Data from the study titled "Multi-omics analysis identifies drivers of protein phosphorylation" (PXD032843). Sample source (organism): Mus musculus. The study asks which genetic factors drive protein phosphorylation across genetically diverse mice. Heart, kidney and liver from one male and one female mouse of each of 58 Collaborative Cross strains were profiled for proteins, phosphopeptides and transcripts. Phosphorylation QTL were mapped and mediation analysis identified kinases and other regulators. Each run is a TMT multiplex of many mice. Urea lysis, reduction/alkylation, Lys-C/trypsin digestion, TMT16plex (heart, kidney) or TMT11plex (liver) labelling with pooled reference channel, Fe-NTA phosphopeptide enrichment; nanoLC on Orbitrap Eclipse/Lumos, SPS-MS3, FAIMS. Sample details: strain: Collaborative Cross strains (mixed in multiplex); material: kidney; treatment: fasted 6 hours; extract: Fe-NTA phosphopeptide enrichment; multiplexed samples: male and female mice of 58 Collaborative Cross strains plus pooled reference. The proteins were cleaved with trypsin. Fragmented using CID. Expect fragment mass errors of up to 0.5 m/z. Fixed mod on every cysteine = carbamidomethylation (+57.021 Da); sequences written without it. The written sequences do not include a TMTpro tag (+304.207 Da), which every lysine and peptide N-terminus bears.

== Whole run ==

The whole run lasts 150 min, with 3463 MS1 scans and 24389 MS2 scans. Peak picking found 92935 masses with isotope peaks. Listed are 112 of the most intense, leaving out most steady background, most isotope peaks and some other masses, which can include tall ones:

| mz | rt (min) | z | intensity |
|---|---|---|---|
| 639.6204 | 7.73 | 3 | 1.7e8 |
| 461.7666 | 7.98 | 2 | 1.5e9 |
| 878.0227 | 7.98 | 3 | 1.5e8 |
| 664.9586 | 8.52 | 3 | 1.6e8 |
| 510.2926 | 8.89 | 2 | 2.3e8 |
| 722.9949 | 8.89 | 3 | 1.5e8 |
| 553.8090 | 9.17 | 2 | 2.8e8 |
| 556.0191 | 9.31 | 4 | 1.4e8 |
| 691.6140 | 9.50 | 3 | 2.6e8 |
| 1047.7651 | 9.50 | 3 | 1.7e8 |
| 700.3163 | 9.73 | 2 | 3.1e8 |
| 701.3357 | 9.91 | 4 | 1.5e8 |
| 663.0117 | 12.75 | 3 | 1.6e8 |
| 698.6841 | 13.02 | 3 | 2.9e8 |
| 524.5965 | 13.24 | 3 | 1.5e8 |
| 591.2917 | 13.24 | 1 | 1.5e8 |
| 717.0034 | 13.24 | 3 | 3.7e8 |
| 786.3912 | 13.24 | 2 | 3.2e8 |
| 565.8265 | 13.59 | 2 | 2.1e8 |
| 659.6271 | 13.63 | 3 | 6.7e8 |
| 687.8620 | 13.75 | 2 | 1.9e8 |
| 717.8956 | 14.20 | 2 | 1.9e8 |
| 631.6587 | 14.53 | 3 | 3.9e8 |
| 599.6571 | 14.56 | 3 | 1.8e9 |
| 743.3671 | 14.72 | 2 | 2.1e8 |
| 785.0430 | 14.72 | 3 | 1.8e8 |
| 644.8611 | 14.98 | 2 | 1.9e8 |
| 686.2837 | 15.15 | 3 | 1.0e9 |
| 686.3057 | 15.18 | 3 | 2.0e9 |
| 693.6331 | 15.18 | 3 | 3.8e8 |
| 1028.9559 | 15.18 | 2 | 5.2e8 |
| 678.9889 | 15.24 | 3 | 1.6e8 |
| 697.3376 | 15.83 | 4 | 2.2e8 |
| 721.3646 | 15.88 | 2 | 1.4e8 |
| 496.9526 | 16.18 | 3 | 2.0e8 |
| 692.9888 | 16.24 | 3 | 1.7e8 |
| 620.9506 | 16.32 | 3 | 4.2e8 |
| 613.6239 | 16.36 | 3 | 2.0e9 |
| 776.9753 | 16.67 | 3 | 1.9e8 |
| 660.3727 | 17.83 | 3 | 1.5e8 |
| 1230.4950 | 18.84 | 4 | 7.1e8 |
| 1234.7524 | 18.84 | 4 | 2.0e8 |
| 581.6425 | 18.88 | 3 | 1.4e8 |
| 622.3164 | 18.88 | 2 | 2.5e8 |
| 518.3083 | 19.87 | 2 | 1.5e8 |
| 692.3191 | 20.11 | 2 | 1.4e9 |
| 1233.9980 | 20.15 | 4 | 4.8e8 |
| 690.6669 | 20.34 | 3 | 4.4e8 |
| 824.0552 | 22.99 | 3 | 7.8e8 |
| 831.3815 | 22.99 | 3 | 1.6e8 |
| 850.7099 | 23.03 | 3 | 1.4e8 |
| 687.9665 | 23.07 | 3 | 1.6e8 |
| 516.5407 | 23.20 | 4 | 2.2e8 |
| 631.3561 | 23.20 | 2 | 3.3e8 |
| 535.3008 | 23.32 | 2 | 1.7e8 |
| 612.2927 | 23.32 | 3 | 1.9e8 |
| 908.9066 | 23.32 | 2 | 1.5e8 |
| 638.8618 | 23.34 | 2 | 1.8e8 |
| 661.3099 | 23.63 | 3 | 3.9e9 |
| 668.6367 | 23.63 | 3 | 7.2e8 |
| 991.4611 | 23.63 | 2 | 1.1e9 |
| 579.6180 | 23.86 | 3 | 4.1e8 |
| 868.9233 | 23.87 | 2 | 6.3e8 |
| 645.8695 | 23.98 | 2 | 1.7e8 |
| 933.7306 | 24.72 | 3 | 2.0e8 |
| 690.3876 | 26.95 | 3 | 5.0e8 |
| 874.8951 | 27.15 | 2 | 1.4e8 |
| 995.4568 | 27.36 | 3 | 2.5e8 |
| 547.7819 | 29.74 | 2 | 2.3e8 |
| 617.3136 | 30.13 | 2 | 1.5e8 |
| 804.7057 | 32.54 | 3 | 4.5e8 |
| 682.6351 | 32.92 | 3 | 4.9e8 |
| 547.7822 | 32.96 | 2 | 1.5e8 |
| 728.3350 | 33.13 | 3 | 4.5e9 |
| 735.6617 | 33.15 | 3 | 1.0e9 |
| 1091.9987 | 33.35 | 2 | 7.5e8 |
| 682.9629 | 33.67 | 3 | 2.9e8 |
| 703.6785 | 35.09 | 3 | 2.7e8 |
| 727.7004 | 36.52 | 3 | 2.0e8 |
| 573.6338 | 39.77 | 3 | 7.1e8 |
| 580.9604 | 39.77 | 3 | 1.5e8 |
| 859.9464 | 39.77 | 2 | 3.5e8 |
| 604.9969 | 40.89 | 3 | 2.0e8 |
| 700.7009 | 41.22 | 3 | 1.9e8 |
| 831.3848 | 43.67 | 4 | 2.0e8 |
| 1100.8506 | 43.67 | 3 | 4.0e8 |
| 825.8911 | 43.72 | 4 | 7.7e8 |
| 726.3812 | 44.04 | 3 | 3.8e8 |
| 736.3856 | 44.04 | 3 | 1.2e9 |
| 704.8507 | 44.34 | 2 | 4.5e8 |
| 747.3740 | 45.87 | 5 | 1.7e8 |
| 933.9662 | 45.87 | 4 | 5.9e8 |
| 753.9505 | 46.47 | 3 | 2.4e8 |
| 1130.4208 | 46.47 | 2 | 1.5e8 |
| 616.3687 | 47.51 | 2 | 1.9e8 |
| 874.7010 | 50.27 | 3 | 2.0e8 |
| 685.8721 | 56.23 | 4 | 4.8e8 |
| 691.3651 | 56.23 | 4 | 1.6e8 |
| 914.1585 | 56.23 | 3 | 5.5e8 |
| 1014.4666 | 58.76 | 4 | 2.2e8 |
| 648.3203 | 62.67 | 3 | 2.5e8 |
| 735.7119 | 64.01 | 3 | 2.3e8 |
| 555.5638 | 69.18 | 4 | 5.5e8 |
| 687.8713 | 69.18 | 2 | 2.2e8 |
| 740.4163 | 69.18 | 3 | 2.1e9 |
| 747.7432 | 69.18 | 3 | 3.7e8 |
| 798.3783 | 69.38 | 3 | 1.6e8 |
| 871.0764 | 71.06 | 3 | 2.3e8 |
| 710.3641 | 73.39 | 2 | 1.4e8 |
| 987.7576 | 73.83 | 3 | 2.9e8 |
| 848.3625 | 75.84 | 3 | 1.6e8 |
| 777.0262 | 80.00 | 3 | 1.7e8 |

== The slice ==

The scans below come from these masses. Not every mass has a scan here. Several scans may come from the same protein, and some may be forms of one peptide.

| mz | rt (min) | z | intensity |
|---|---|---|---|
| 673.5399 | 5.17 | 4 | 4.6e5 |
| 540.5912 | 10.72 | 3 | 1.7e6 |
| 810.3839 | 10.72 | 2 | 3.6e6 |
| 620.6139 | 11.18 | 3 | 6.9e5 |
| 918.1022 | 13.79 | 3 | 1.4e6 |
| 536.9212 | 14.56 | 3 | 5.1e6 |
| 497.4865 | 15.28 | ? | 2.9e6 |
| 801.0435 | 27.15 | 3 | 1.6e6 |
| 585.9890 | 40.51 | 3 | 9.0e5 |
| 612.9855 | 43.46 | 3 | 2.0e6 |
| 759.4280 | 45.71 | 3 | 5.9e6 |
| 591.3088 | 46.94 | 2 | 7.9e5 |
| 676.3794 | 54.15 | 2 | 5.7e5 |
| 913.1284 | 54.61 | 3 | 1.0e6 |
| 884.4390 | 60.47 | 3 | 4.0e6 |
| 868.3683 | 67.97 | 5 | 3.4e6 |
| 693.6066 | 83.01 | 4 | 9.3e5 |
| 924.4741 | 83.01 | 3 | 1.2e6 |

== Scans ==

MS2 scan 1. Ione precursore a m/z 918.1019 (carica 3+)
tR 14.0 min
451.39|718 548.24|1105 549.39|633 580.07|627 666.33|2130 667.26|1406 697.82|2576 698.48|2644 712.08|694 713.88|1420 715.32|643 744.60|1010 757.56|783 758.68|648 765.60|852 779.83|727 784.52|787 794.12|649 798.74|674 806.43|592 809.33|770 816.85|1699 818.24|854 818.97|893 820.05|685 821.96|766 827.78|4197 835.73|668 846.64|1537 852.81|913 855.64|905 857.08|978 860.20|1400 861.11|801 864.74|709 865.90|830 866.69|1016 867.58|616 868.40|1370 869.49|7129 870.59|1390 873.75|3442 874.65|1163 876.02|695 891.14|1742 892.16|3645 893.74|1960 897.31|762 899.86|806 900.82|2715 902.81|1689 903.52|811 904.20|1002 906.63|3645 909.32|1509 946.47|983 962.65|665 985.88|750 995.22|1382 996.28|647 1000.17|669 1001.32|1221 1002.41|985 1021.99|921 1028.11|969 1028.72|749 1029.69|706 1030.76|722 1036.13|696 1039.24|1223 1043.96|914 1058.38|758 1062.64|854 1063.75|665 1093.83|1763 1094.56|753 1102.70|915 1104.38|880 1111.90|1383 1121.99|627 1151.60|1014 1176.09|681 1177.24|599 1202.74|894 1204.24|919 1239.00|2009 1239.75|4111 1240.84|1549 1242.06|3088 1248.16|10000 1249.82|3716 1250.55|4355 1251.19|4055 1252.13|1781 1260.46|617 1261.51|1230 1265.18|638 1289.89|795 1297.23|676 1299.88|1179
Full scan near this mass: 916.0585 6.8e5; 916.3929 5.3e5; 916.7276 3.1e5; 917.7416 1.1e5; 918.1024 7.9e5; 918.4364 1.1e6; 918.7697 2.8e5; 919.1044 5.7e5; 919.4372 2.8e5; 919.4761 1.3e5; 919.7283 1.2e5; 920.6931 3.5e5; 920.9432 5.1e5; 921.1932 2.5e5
Fragment annotation:
y1: 451.39
y5: 765.60
y6: 893.74
y9: 1239.00
y13++: 827.78
y14++: 892.16
y17++: 1028.11
y18++: 1111.90
y19++: 1176.09
b3: 698.48
b13++: 865.90
b16++: 1043.96
b19-H3PO4++ or y18-H2O++: 1102.70
b19++ or y8: 1151.60
Best hit: PES[Phospho]NSAEGSDRSEEQVSGAK
Est. probability: 65%
Could also be: PESNS[Phospho]AEGSDRSEEQVSGAK 30%
Positional isomers that this scan does not fully resolve.

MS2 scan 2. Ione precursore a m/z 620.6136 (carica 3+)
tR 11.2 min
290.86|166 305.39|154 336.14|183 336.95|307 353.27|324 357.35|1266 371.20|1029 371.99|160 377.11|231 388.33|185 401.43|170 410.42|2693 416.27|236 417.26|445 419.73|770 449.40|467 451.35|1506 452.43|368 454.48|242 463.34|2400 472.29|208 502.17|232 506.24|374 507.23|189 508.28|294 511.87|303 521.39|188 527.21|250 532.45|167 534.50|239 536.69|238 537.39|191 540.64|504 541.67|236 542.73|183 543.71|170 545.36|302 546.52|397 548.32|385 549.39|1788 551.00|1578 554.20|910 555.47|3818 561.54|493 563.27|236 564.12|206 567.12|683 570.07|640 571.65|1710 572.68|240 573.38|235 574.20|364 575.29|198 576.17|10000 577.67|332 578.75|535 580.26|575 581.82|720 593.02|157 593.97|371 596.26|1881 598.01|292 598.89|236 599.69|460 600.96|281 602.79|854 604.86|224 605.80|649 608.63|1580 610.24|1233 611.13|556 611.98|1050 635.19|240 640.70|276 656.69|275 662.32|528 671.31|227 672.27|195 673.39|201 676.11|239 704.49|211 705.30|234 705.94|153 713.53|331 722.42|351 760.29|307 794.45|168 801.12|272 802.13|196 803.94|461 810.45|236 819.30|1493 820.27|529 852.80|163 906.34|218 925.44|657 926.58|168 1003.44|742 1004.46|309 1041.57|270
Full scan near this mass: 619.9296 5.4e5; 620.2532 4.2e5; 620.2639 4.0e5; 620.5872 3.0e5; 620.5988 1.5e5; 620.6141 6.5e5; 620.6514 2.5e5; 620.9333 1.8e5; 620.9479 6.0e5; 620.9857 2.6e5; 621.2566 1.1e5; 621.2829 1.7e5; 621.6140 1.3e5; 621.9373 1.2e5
Fragment annotation:
y3: 417.26
y4: 548.32
y5: 635.19
y7: 819.30
y7++: 410.42
y8: 906.34
y9: 1003.44
y10++: 551.00
b2: 506.24
b4: 760.29
b7: 1041.57
b3-NH3: 576.17
b4-H3PO4: 662.32
y7 isotope: 820.27
y9 isotope: 1004.46
Best hit: NSSS[Phospho]PPSPSSMNQR
Est. probability: 80%
Could also be: NSS[Phospho]SPPSPSSMNQR 15%
Positional isomers that this scan does not fully resolve.

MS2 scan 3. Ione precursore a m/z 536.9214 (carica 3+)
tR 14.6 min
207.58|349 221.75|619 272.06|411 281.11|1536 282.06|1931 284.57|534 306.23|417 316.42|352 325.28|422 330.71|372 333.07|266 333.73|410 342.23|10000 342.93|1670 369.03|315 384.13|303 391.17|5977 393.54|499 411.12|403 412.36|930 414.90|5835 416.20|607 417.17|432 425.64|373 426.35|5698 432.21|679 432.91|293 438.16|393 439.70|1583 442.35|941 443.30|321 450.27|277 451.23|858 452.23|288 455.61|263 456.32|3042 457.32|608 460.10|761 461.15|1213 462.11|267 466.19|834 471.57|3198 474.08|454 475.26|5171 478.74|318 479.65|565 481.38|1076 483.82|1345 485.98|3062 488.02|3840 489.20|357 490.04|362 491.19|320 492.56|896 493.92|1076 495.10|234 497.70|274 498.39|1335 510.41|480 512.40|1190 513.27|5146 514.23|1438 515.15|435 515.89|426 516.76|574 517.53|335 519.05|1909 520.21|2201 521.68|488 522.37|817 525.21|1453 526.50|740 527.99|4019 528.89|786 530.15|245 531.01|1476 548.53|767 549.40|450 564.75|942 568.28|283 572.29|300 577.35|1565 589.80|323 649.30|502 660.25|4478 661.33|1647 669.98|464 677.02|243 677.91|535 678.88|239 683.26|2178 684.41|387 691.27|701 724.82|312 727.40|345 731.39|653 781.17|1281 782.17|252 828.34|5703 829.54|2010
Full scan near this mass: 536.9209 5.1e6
Fragment annotation:
y2: 272.06
y4: 456.32
y5: 513.27
y6: 660.25
y7: 731.39
y8: 828.34
y8++: 414.90
b1: 442.35
b4: 781.17
b5++: 439.70
b6++: 475.26
b8++: 577.35
b4-H3PO4: 683.26
b6-H3PO4++: 426.35
b6-H2O++: 466.19
b4-H3PO4++ or y3-NH3: 342.23
b4++ or b5-H3PO4++: 391.17
precursor-H2O+++: 531.01
b1 isotope: 443.30
y4 isotope: 457.32
y5 isotope: 514.23
y6 isotope: 661.33
b4-H3PO4 isotope: 684.41
b4 isotope: 782.17
y8 isotope: 829.54
Best hit: HGS[Phospho]DPAFGPSPR
Est. probability: 99%

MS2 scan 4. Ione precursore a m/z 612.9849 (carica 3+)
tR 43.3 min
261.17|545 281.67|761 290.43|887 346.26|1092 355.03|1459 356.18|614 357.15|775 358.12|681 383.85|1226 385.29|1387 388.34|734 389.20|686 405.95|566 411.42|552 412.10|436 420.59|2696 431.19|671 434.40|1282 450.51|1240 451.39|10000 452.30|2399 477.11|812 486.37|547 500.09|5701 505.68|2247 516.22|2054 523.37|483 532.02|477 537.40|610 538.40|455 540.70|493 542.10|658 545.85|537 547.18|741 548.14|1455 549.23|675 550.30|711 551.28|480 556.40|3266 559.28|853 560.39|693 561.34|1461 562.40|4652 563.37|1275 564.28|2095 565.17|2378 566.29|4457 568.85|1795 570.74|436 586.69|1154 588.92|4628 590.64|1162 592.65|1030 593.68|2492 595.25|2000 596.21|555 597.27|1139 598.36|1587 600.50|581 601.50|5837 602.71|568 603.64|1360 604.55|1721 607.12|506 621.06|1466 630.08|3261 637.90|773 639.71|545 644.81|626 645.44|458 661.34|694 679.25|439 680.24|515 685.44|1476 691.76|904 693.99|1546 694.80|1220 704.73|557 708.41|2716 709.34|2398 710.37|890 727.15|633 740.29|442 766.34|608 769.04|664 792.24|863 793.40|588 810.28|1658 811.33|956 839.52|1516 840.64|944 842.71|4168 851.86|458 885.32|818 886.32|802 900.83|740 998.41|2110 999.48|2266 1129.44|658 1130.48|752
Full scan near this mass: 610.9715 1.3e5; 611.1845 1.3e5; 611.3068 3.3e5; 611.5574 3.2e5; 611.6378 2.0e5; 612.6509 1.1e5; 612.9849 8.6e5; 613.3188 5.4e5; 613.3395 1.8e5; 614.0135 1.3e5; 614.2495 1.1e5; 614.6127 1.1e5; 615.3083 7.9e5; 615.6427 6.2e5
Fragment annotation:
y1: 451.39
y2++: 290.43
y3: 708.41
y4: 839.52
y5++: 477.11
y6++: 505.68
b6: 885.32
b7: 998.41
b7++: 500.09
b8: 1129.44
b8++: 565.17
b9++: 630.08
b10++: 693.99
y2-H2O: 561.34
b2-H3PO4: 431.19
b8-H3PO4++: 516.22
b10-H3PO4++: 644.81
a3: 598.36
b6-H2O++ or y1-NH3: 434.40
y1 isotope: 452.30
y4 isotope: 840.64
Best hit: GS[Phospho]PTTGLMEQK
Est. probability: 90%
Could also be: GSPT[Phospho]TGLMEQK 5%
Positional isomers that this scan does not fully resolve.

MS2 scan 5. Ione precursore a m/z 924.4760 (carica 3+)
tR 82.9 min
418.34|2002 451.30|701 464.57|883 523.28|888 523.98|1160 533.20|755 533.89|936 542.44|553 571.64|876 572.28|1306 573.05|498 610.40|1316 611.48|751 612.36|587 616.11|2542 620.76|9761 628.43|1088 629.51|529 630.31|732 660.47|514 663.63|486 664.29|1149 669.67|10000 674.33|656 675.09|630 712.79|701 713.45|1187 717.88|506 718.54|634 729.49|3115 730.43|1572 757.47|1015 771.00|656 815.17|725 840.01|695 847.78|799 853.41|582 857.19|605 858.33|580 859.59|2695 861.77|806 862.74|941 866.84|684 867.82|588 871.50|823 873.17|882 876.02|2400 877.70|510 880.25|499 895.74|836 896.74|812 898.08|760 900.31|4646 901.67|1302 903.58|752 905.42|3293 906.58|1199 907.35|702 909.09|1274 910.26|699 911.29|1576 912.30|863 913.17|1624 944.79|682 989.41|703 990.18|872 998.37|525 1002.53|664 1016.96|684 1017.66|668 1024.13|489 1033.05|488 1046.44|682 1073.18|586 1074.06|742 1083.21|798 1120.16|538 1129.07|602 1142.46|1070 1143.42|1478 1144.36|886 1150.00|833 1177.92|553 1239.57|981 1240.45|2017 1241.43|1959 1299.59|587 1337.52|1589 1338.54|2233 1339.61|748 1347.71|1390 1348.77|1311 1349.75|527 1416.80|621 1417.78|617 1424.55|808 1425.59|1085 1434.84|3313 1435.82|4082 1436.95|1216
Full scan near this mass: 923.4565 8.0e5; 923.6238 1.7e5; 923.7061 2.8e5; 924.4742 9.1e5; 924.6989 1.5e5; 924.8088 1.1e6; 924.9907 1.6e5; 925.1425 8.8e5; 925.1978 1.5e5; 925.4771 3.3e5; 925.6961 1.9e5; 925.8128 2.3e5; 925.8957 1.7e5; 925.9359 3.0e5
Fragment annotation:
y9: 1046.44
y10: 1143.42
y11: 1240.45
y11++: 620.76
y12: 1337.52
y12++: 669.67
y13: 1424.55
y13++: 712.79
b1: 418.34
b3: 628.43
b4: 729.49
b10: 1347.71
b11: 1434.84
b11++: 717.88
y11-H3PO4: 1142.46
y12-H3PO4: 1239.57
b11-H2O: 1416.80
b12-H2O++: 757.47
y10++ or y11-H3PO4++: 572.28
y5 or b3-H2O: 610.40
b3 isotope: 629.51
b4 isotope: 730.43
y10 isotope: 1144.36
y11 isotope: 1241.43
b10 isotope: 1348.77
b11-H2O isotope: 1417.78
Best hit: IPITPTSSFVSPPPPTAS[Phospho]PHSNR
Est. probability: 90%
Could also be: IPITPTSSFVSPPPPT[Phospho]ASPHSNR 5%
Positional isomers that this scan does not fully resolve.

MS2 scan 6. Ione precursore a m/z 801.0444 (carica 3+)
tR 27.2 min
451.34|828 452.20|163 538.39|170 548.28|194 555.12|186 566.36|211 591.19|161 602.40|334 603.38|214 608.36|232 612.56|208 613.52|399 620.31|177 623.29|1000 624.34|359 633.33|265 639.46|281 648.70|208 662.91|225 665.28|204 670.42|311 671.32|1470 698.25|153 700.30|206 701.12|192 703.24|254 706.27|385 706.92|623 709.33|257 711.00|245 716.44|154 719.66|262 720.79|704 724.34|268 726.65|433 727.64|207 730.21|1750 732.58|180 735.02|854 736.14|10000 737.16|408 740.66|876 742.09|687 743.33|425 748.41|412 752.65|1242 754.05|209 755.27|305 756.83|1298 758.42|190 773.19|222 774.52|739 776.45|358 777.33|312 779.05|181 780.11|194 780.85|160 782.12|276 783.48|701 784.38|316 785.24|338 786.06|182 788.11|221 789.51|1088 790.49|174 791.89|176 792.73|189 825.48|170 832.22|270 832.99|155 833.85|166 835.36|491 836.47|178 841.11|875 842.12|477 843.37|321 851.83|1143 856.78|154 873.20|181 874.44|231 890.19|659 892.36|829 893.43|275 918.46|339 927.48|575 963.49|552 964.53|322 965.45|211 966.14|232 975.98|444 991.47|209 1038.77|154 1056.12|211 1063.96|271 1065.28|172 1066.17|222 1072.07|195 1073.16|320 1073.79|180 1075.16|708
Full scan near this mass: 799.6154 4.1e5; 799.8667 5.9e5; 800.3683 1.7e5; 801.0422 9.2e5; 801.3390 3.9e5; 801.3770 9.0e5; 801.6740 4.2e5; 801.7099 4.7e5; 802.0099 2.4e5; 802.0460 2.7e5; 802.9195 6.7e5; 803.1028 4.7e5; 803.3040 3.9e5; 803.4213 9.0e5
Fragment annotation:
y1: 451.34
y2: 566.36
y3: 623.29
y5: 835.36
y6: 892.36
y7: 963.49
y10++: 665.28
y11++: 730.21
y14++: 851.83
b3: 700.30
y6-H2O: 874.44
b11-H3PO4++: 706.27
b12-H3PO4++: 735.02
b14-H3PO4++: 841.11
y1 isotope: 452.20
y3 isotope: 624.34
y5 isotope: 836.47
y6 isotope: 893.43
y7 isotope: 964.53
Best hit: S[Phospho]LDGVSENHDAGPDGDK
Est. probability: 70%
Could also be: SLDGVS[Phospho]ENHDAGPDGDK 25%
Positional isomers that this scan does not fully resolve.

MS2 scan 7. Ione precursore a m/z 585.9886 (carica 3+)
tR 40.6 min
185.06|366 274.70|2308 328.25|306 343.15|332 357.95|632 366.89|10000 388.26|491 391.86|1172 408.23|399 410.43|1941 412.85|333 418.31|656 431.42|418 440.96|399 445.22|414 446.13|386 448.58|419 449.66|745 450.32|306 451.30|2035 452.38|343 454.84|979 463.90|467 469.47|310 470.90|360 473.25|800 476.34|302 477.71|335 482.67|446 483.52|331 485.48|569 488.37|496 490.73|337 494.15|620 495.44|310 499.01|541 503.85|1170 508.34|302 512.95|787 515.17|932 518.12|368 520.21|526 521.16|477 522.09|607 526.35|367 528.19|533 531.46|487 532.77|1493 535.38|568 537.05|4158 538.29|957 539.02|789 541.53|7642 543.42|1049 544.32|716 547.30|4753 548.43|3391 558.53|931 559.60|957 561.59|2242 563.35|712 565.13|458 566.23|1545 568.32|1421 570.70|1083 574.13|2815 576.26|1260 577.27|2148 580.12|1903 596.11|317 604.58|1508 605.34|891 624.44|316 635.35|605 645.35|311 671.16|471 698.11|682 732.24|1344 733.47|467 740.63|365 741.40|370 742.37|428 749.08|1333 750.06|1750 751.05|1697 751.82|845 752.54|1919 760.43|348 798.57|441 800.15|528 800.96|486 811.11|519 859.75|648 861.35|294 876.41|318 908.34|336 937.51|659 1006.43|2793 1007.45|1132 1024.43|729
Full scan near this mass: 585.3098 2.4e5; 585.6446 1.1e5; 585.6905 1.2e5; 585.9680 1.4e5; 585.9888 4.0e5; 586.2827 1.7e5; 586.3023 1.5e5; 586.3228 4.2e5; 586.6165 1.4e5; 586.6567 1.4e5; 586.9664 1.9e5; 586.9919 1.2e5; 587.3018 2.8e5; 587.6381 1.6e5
Fragment annotation:
y1: 451.30
y2++: 274.70
y3: 635.35
y4: 732.24
y4++: 366.89
y5++: 410.43
b1: 418.31
b2: 515.17
b6: 937.51
b7: 1024.43
b8++: 561.59
b7-H2O: 1006.43
b7-H2O++: 503.85
b10-H3PO4++ or b9++: 604.58
precursor-H2O+++: 580.12
y1 isotope: 452.38
b7-H2O isotope: 1007.45
Best hit: LPSS[Phospho]PASPSPK
Est. probability: 70%
Could also be: LPS[Phospho]SPASPSPK 25%
Positional isomers that this scan does not fully resolve.

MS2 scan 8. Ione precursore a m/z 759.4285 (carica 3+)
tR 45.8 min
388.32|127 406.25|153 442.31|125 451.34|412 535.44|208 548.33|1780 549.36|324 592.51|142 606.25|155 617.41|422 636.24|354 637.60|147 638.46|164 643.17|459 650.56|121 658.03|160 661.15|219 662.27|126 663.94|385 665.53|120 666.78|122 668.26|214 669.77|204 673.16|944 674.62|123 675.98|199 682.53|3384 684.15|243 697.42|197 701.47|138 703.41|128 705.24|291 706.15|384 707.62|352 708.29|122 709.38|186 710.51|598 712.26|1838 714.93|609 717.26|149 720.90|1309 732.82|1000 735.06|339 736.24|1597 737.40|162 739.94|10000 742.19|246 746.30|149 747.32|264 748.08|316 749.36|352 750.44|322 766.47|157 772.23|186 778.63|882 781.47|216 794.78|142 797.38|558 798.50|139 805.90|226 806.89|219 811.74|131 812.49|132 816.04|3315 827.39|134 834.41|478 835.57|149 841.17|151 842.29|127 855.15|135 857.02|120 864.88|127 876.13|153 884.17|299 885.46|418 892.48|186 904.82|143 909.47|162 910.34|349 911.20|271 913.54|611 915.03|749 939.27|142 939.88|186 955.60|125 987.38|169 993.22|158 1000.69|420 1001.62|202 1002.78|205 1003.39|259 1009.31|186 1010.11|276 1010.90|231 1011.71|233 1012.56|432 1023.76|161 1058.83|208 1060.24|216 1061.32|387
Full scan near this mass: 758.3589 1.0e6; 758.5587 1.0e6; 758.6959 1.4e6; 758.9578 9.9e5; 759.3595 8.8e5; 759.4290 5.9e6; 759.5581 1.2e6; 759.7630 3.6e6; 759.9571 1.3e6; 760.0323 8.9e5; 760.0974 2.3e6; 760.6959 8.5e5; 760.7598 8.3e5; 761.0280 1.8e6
Fragment annotation:
y1: 451.34
y2: 548.33
y8++: 778.63
b5: 834.41
b7++: 682.53
b9++: 781.47
y3-H3PO4: 617.41
b10-H3PO4++: 816.04
y7-H3PO4++ or y6++: 673.16
y2 isotope: 549.36
b5 isotope: 835.57
Best hit: TEADLPKPTS[Phospho]PK
Est. probability: 98%

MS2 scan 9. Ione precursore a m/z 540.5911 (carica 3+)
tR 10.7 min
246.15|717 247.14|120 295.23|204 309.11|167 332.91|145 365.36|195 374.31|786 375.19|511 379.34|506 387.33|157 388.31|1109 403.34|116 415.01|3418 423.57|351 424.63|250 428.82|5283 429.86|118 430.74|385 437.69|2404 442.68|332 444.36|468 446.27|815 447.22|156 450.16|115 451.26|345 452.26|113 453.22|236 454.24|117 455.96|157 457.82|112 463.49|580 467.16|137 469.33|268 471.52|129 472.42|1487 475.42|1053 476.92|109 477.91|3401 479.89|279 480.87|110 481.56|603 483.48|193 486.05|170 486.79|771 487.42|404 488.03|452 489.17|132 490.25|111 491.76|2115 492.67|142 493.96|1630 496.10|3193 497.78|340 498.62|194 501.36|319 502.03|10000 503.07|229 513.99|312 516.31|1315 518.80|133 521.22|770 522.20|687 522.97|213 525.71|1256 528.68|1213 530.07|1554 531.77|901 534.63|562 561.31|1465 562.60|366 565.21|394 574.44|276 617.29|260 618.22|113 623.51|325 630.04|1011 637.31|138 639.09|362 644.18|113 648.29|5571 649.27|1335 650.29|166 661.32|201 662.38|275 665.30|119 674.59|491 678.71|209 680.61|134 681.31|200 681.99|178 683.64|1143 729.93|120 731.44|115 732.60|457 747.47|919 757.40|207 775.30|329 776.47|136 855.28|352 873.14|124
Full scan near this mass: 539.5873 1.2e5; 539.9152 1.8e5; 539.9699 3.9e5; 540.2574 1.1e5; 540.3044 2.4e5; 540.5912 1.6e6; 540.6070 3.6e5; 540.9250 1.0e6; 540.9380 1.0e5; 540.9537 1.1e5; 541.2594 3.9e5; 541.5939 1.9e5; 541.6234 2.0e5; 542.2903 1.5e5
Fragment annotation:
y2: 246.15
y4: 446.27
y5: 561.31
y6: 648.29
y7: 747.47
y7++: 374.31
b6-H3PO4++: 388.31
b7-H2O++: 477.91
b7-H3PO4++ or b6++: 437.69
y4 isotope: 447.22
y6 isotope: 649.27
Best hit: TAS[Phospho]AGTVSDAEAR
Est. probability: 90%
Could also be: T[Phospho]ASAGTVSDAEAR 5%
Positional isomers that this scan does not fully resolve.

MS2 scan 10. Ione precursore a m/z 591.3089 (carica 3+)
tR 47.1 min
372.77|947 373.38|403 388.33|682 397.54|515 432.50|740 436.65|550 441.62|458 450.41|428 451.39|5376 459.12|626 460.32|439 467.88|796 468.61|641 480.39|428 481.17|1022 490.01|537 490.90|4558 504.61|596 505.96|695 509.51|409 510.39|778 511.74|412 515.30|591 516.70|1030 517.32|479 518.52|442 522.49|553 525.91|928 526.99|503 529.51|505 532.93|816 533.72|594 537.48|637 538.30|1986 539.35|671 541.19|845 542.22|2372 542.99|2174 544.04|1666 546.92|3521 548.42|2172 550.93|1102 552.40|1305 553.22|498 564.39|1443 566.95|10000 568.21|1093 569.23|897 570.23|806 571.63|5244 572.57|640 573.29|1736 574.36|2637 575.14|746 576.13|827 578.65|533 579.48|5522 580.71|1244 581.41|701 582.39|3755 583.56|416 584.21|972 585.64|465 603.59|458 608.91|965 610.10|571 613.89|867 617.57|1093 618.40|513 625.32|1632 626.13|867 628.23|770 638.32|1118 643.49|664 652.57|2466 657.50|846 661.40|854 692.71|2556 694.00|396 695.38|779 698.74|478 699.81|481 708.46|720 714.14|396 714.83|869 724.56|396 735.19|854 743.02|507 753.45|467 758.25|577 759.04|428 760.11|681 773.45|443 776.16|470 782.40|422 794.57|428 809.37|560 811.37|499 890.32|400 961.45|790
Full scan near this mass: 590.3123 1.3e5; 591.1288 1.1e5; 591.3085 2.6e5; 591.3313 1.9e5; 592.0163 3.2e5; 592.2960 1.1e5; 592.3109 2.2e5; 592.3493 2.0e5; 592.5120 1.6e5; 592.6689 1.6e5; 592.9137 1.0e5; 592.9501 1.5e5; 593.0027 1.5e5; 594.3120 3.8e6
Fragment annotation:
y1: 451.39
y2: 538.30
y3: 625.32
y5: 811.37
b5: 890.32
b6: 961.45
b6++: 481.17
b8++: 574.36
b10++: 661.40
b9-H2O++: 608.91
y2 isotope: 539.35
y3 isotope: 626.13
Best hit: GS[Phospho]LTFAGESSK
Est. probability: 55%
Could also be: GSLT[Phospho]FAGESSK 20%
Positional isomers that this scan does not fully resolve.

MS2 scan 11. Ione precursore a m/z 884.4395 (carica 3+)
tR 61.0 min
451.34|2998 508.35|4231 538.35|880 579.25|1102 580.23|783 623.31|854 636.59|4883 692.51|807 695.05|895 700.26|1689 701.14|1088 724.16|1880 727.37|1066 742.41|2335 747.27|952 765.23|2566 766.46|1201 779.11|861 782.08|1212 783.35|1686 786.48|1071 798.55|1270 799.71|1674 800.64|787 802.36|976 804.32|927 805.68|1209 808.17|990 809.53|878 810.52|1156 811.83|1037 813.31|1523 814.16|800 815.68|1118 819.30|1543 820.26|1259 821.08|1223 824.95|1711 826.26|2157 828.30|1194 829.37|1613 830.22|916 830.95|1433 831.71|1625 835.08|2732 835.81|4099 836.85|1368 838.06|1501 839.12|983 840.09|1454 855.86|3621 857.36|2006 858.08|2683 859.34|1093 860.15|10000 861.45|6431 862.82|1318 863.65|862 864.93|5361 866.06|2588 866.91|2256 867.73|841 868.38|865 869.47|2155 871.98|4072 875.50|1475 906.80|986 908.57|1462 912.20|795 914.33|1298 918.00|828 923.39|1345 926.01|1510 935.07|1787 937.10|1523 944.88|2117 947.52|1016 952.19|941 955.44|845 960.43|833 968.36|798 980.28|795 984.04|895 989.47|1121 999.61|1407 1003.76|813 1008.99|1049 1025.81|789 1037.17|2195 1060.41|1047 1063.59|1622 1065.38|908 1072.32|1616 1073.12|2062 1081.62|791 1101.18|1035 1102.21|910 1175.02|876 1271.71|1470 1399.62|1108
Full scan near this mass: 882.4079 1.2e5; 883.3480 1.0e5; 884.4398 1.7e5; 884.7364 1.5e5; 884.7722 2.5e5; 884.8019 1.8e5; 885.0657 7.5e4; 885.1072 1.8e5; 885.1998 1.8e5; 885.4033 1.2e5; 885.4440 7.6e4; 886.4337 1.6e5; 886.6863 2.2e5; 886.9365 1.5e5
Fragment annotation:
y1: 451.34
y2: 508.35
y3: 579.25
y4: 636.59
y7: 923.39
b6: 875.50
b10: 1271.71
b12: 1399.62
b15++: 864.93
b16++: 908.57
b19++: 1037.17
b21++: 1101.18
y18-H2O++: 980.28
y21-H3PO4++: 1081.62
b13-H3PO4++: 695.05
b15-H2O++: 855.86
Best hit: SPADSLSS[Phospho]AAGASELSAEGAGK
Est. probability: 35%
Could also be: SPADSLS[Phospho]SAAGASELSAEGAGK 25%; S[Phospho]PADSLSSAAGASELSAEGAGK 15%; SPADS[Phospho]LSSAAGASELSAEGAGK 15%
Positional isomers that this scan does not fully resolve.

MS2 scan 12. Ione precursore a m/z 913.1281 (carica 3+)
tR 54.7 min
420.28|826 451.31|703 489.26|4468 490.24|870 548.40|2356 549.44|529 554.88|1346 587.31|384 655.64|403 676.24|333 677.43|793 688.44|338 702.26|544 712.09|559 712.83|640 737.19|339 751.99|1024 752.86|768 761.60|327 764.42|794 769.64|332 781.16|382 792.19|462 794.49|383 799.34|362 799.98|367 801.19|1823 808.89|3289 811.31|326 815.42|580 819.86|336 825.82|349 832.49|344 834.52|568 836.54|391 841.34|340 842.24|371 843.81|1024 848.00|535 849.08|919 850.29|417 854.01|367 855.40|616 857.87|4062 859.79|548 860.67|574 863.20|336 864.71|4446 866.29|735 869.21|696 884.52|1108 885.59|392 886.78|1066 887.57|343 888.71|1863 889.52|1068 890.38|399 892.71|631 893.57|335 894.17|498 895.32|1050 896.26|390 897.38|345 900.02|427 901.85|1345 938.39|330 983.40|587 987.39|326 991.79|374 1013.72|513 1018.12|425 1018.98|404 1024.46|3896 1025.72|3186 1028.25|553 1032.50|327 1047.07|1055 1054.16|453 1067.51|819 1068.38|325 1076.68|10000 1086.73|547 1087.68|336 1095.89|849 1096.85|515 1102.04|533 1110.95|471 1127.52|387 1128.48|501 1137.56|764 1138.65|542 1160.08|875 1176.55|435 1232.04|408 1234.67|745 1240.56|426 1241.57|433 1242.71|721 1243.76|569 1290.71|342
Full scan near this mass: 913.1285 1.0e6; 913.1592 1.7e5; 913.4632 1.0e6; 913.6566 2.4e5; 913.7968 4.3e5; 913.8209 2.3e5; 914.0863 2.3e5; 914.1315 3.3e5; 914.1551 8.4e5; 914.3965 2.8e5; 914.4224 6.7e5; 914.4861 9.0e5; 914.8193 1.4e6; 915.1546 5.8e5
Fragment annotation:
y1: 451.31
y2: 548.40
y3: 677.43
y4: 764.42
y6: 1024.46
y16++: 1067.51
b1: 420.28
b12++: 801.19
b13++: 857.87
b17++: 1095.89
b2-H2O: 489.26
b12-H3PO4++: 751.99
b13-H3PO4++: 808.89
b2-H2O isotope: 490.24
y2 isotope: 549.44
Best hit: DSPPPEGLGT[Phospho]HQLPYSEPK
Est. probability: 60%
Could also be: DS[Phospho]PPPEGLGTHQLPYSEPK 40%
Positional isomers that this scan does not fully resolve.

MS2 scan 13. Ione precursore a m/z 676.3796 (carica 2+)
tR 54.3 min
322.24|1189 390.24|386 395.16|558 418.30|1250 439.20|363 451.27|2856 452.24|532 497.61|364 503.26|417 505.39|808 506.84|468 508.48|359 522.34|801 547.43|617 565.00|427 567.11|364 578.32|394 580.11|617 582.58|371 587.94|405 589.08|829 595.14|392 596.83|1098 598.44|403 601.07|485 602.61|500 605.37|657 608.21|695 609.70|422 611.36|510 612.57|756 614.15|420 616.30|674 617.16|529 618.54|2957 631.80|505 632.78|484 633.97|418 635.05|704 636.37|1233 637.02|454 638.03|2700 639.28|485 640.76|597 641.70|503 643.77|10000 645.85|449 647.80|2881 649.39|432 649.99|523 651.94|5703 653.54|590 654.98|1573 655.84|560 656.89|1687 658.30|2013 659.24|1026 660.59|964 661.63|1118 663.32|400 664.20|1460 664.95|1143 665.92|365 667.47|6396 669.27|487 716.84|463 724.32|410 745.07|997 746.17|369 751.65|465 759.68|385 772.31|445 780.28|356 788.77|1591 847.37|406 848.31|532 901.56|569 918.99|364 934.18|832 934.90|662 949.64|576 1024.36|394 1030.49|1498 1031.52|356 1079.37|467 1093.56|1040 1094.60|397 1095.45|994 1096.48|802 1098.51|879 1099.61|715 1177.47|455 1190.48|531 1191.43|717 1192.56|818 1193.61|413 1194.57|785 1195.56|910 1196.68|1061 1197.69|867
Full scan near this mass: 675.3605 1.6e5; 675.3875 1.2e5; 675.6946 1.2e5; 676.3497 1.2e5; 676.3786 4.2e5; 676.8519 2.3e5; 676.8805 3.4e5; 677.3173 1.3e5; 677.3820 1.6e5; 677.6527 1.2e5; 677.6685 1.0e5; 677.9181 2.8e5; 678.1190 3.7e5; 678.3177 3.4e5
Fragment annotation:
y2: 322.24
y3: 451.27
y7: 847.37
b1: 418.30
b2: 505.39
b6: 901.56
b7: 1030.49
a1: 390.24
precursor-H2O++: 667.47
y3 isotope: 452.24
b7 isotope: 1031.52
Best hit: LSPVAEEFR
Est. probability: 70%

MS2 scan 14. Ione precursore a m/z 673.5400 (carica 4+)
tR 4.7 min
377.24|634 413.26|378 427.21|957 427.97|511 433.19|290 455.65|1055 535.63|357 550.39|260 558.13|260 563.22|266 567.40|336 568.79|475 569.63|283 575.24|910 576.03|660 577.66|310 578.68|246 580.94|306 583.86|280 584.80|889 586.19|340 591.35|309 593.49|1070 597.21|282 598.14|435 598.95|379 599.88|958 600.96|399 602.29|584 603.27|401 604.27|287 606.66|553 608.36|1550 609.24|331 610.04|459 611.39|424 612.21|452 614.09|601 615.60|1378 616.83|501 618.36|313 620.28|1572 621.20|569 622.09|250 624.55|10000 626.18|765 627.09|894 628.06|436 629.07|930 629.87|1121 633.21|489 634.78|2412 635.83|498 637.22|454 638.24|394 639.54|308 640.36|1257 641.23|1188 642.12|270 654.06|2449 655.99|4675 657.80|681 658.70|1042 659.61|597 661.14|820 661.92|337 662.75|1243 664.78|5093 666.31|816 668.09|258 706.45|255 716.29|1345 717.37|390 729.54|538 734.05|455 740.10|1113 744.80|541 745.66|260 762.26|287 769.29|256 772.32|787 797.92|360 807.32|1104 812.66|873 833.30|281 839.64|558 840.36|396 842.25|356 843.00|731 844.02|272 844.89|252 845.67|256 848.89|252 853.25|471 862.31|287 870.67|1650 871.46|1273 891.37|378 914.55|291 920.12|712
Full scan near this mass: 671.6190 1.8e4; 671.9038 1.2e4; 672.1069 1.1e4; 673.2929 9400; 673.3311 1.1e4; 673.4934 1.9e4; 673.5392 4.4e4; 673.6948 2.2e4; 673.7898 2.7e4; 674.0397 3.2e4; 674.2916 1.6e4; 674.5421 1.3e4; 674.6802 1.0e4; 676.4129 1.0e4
Fragment annotation:
y3: 377.24
y5: 593.49
y9++: 584.80
b2: 433.19
b5: 716.29
b6++: 427.21
b7++: 455.65
y5-H2O: 575.24
b5 isotope: 717.37
Best hit: GAPADHGPEGSGGERHS[Phospho]DTDSDR
Est. probability: 65%
Could also be: GAPADHGPEGSGGERHSDT[Phospho]DSDR 15%; GAPADHGPEGS[Phospho]GGERHSDTDSDR 15%; GAPADHGPEGSGGERHSDTDS[Phospho]DR 5%
Positional isomers that this scan does not fully resolve.

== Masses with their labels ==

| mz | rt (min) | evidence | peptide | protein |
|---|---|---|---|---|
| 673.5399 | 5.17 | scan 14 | GAPADHGPEGSGGERHS[Phospho]DTDSDR (site uncertain) | Sec62 |
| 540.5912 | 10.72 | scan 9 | TAS[Phospho]AGTVSDAEAR (site uncertain) | Raph1 |
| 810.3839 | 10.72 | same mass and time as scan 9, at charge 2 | TAS[Phospho]AGTVSDAEAR (site uncertain) | Raph1 |
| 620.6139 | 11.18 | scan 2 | NSSS[Phospho]PPSPSSMNQR (site uncertain) | Irf2bp2 |
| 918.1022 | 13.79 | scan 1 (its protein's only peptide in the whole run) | PES[Phospho]NSAEGSDRSEEQVSGAK (site uncertain) | Hacl1 (rests on one peptide) |
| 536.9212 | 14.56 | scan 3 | HGS[Phospho]DPAFGPSPR | Fam83h |
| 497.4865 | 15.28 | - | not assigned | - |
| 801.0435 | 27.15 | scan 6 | S[Phospho]LDGVSENHDAGPDGDK (site uncertain) | a variant or close relative of Epb41l1 |
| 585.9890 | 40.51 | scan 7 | LPSS[Phospho]PASPSPK (site uncertain) | Epb41l1 |
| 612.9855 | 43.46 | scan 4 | GS[Phospho]PTTGLMEQK (site uncertain) | Fam83h |
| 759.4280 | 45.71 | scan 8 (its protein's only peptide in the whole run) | TEADLPKPTS[Phospho]PK | Sh3bp1 (rests on one peptide) |
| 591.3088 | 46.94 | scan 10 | GS[Phospho]LTFAGESSK (uncertain) | Fam83h, if the peptide is right |
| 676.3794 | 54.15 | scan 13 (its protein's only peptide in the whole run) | LSPVAEEFR (uncertain) | Apoa1, if the peptide is right (rests on one peptide) |
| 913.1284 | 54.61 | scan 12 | DSPPPEGLGT[Phospho]HQLPYSEPK (site uncertain) | Fam83h |
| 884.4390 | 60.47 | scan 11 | SPADSLSS[Phospho]AAGASELSAEGAGK (site uncertain) | Irf2bp2 |
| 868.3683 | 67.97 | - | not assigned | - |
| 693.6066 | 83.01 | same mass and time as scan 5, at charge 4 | IPITPTSSFVSPPPPTAS[Phospho]PHSNR (site uncertain) | Irf2bp2 |
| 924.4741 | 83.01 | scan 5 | IPITPTSSFVSPPPPTAS[Phospho]PHSNR (site uncertain) | Irf2bp2 |

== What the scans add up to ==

- Scans 2, 5 and 11: 3 peptides of Interferon regulatory factor 2-binding protein 2 (Irf2bp2, E9Q1P8). These scans cover residues 250-271, 372-394 and 437-450 of its 570 residues.
- Scans 3, 4 and 12: 3 peptides of Protein FAM83H (Fam83h, Q148V8). These scans cover residues 520-531, 840-858 and 925-935 of its 1209 residues. Scan 10 may belong here too.
- Scans 6 and 7: 2 peptides of Band 4.1-like protein 1 (Epb41l1, Q9Z2H5) or of its close relatives.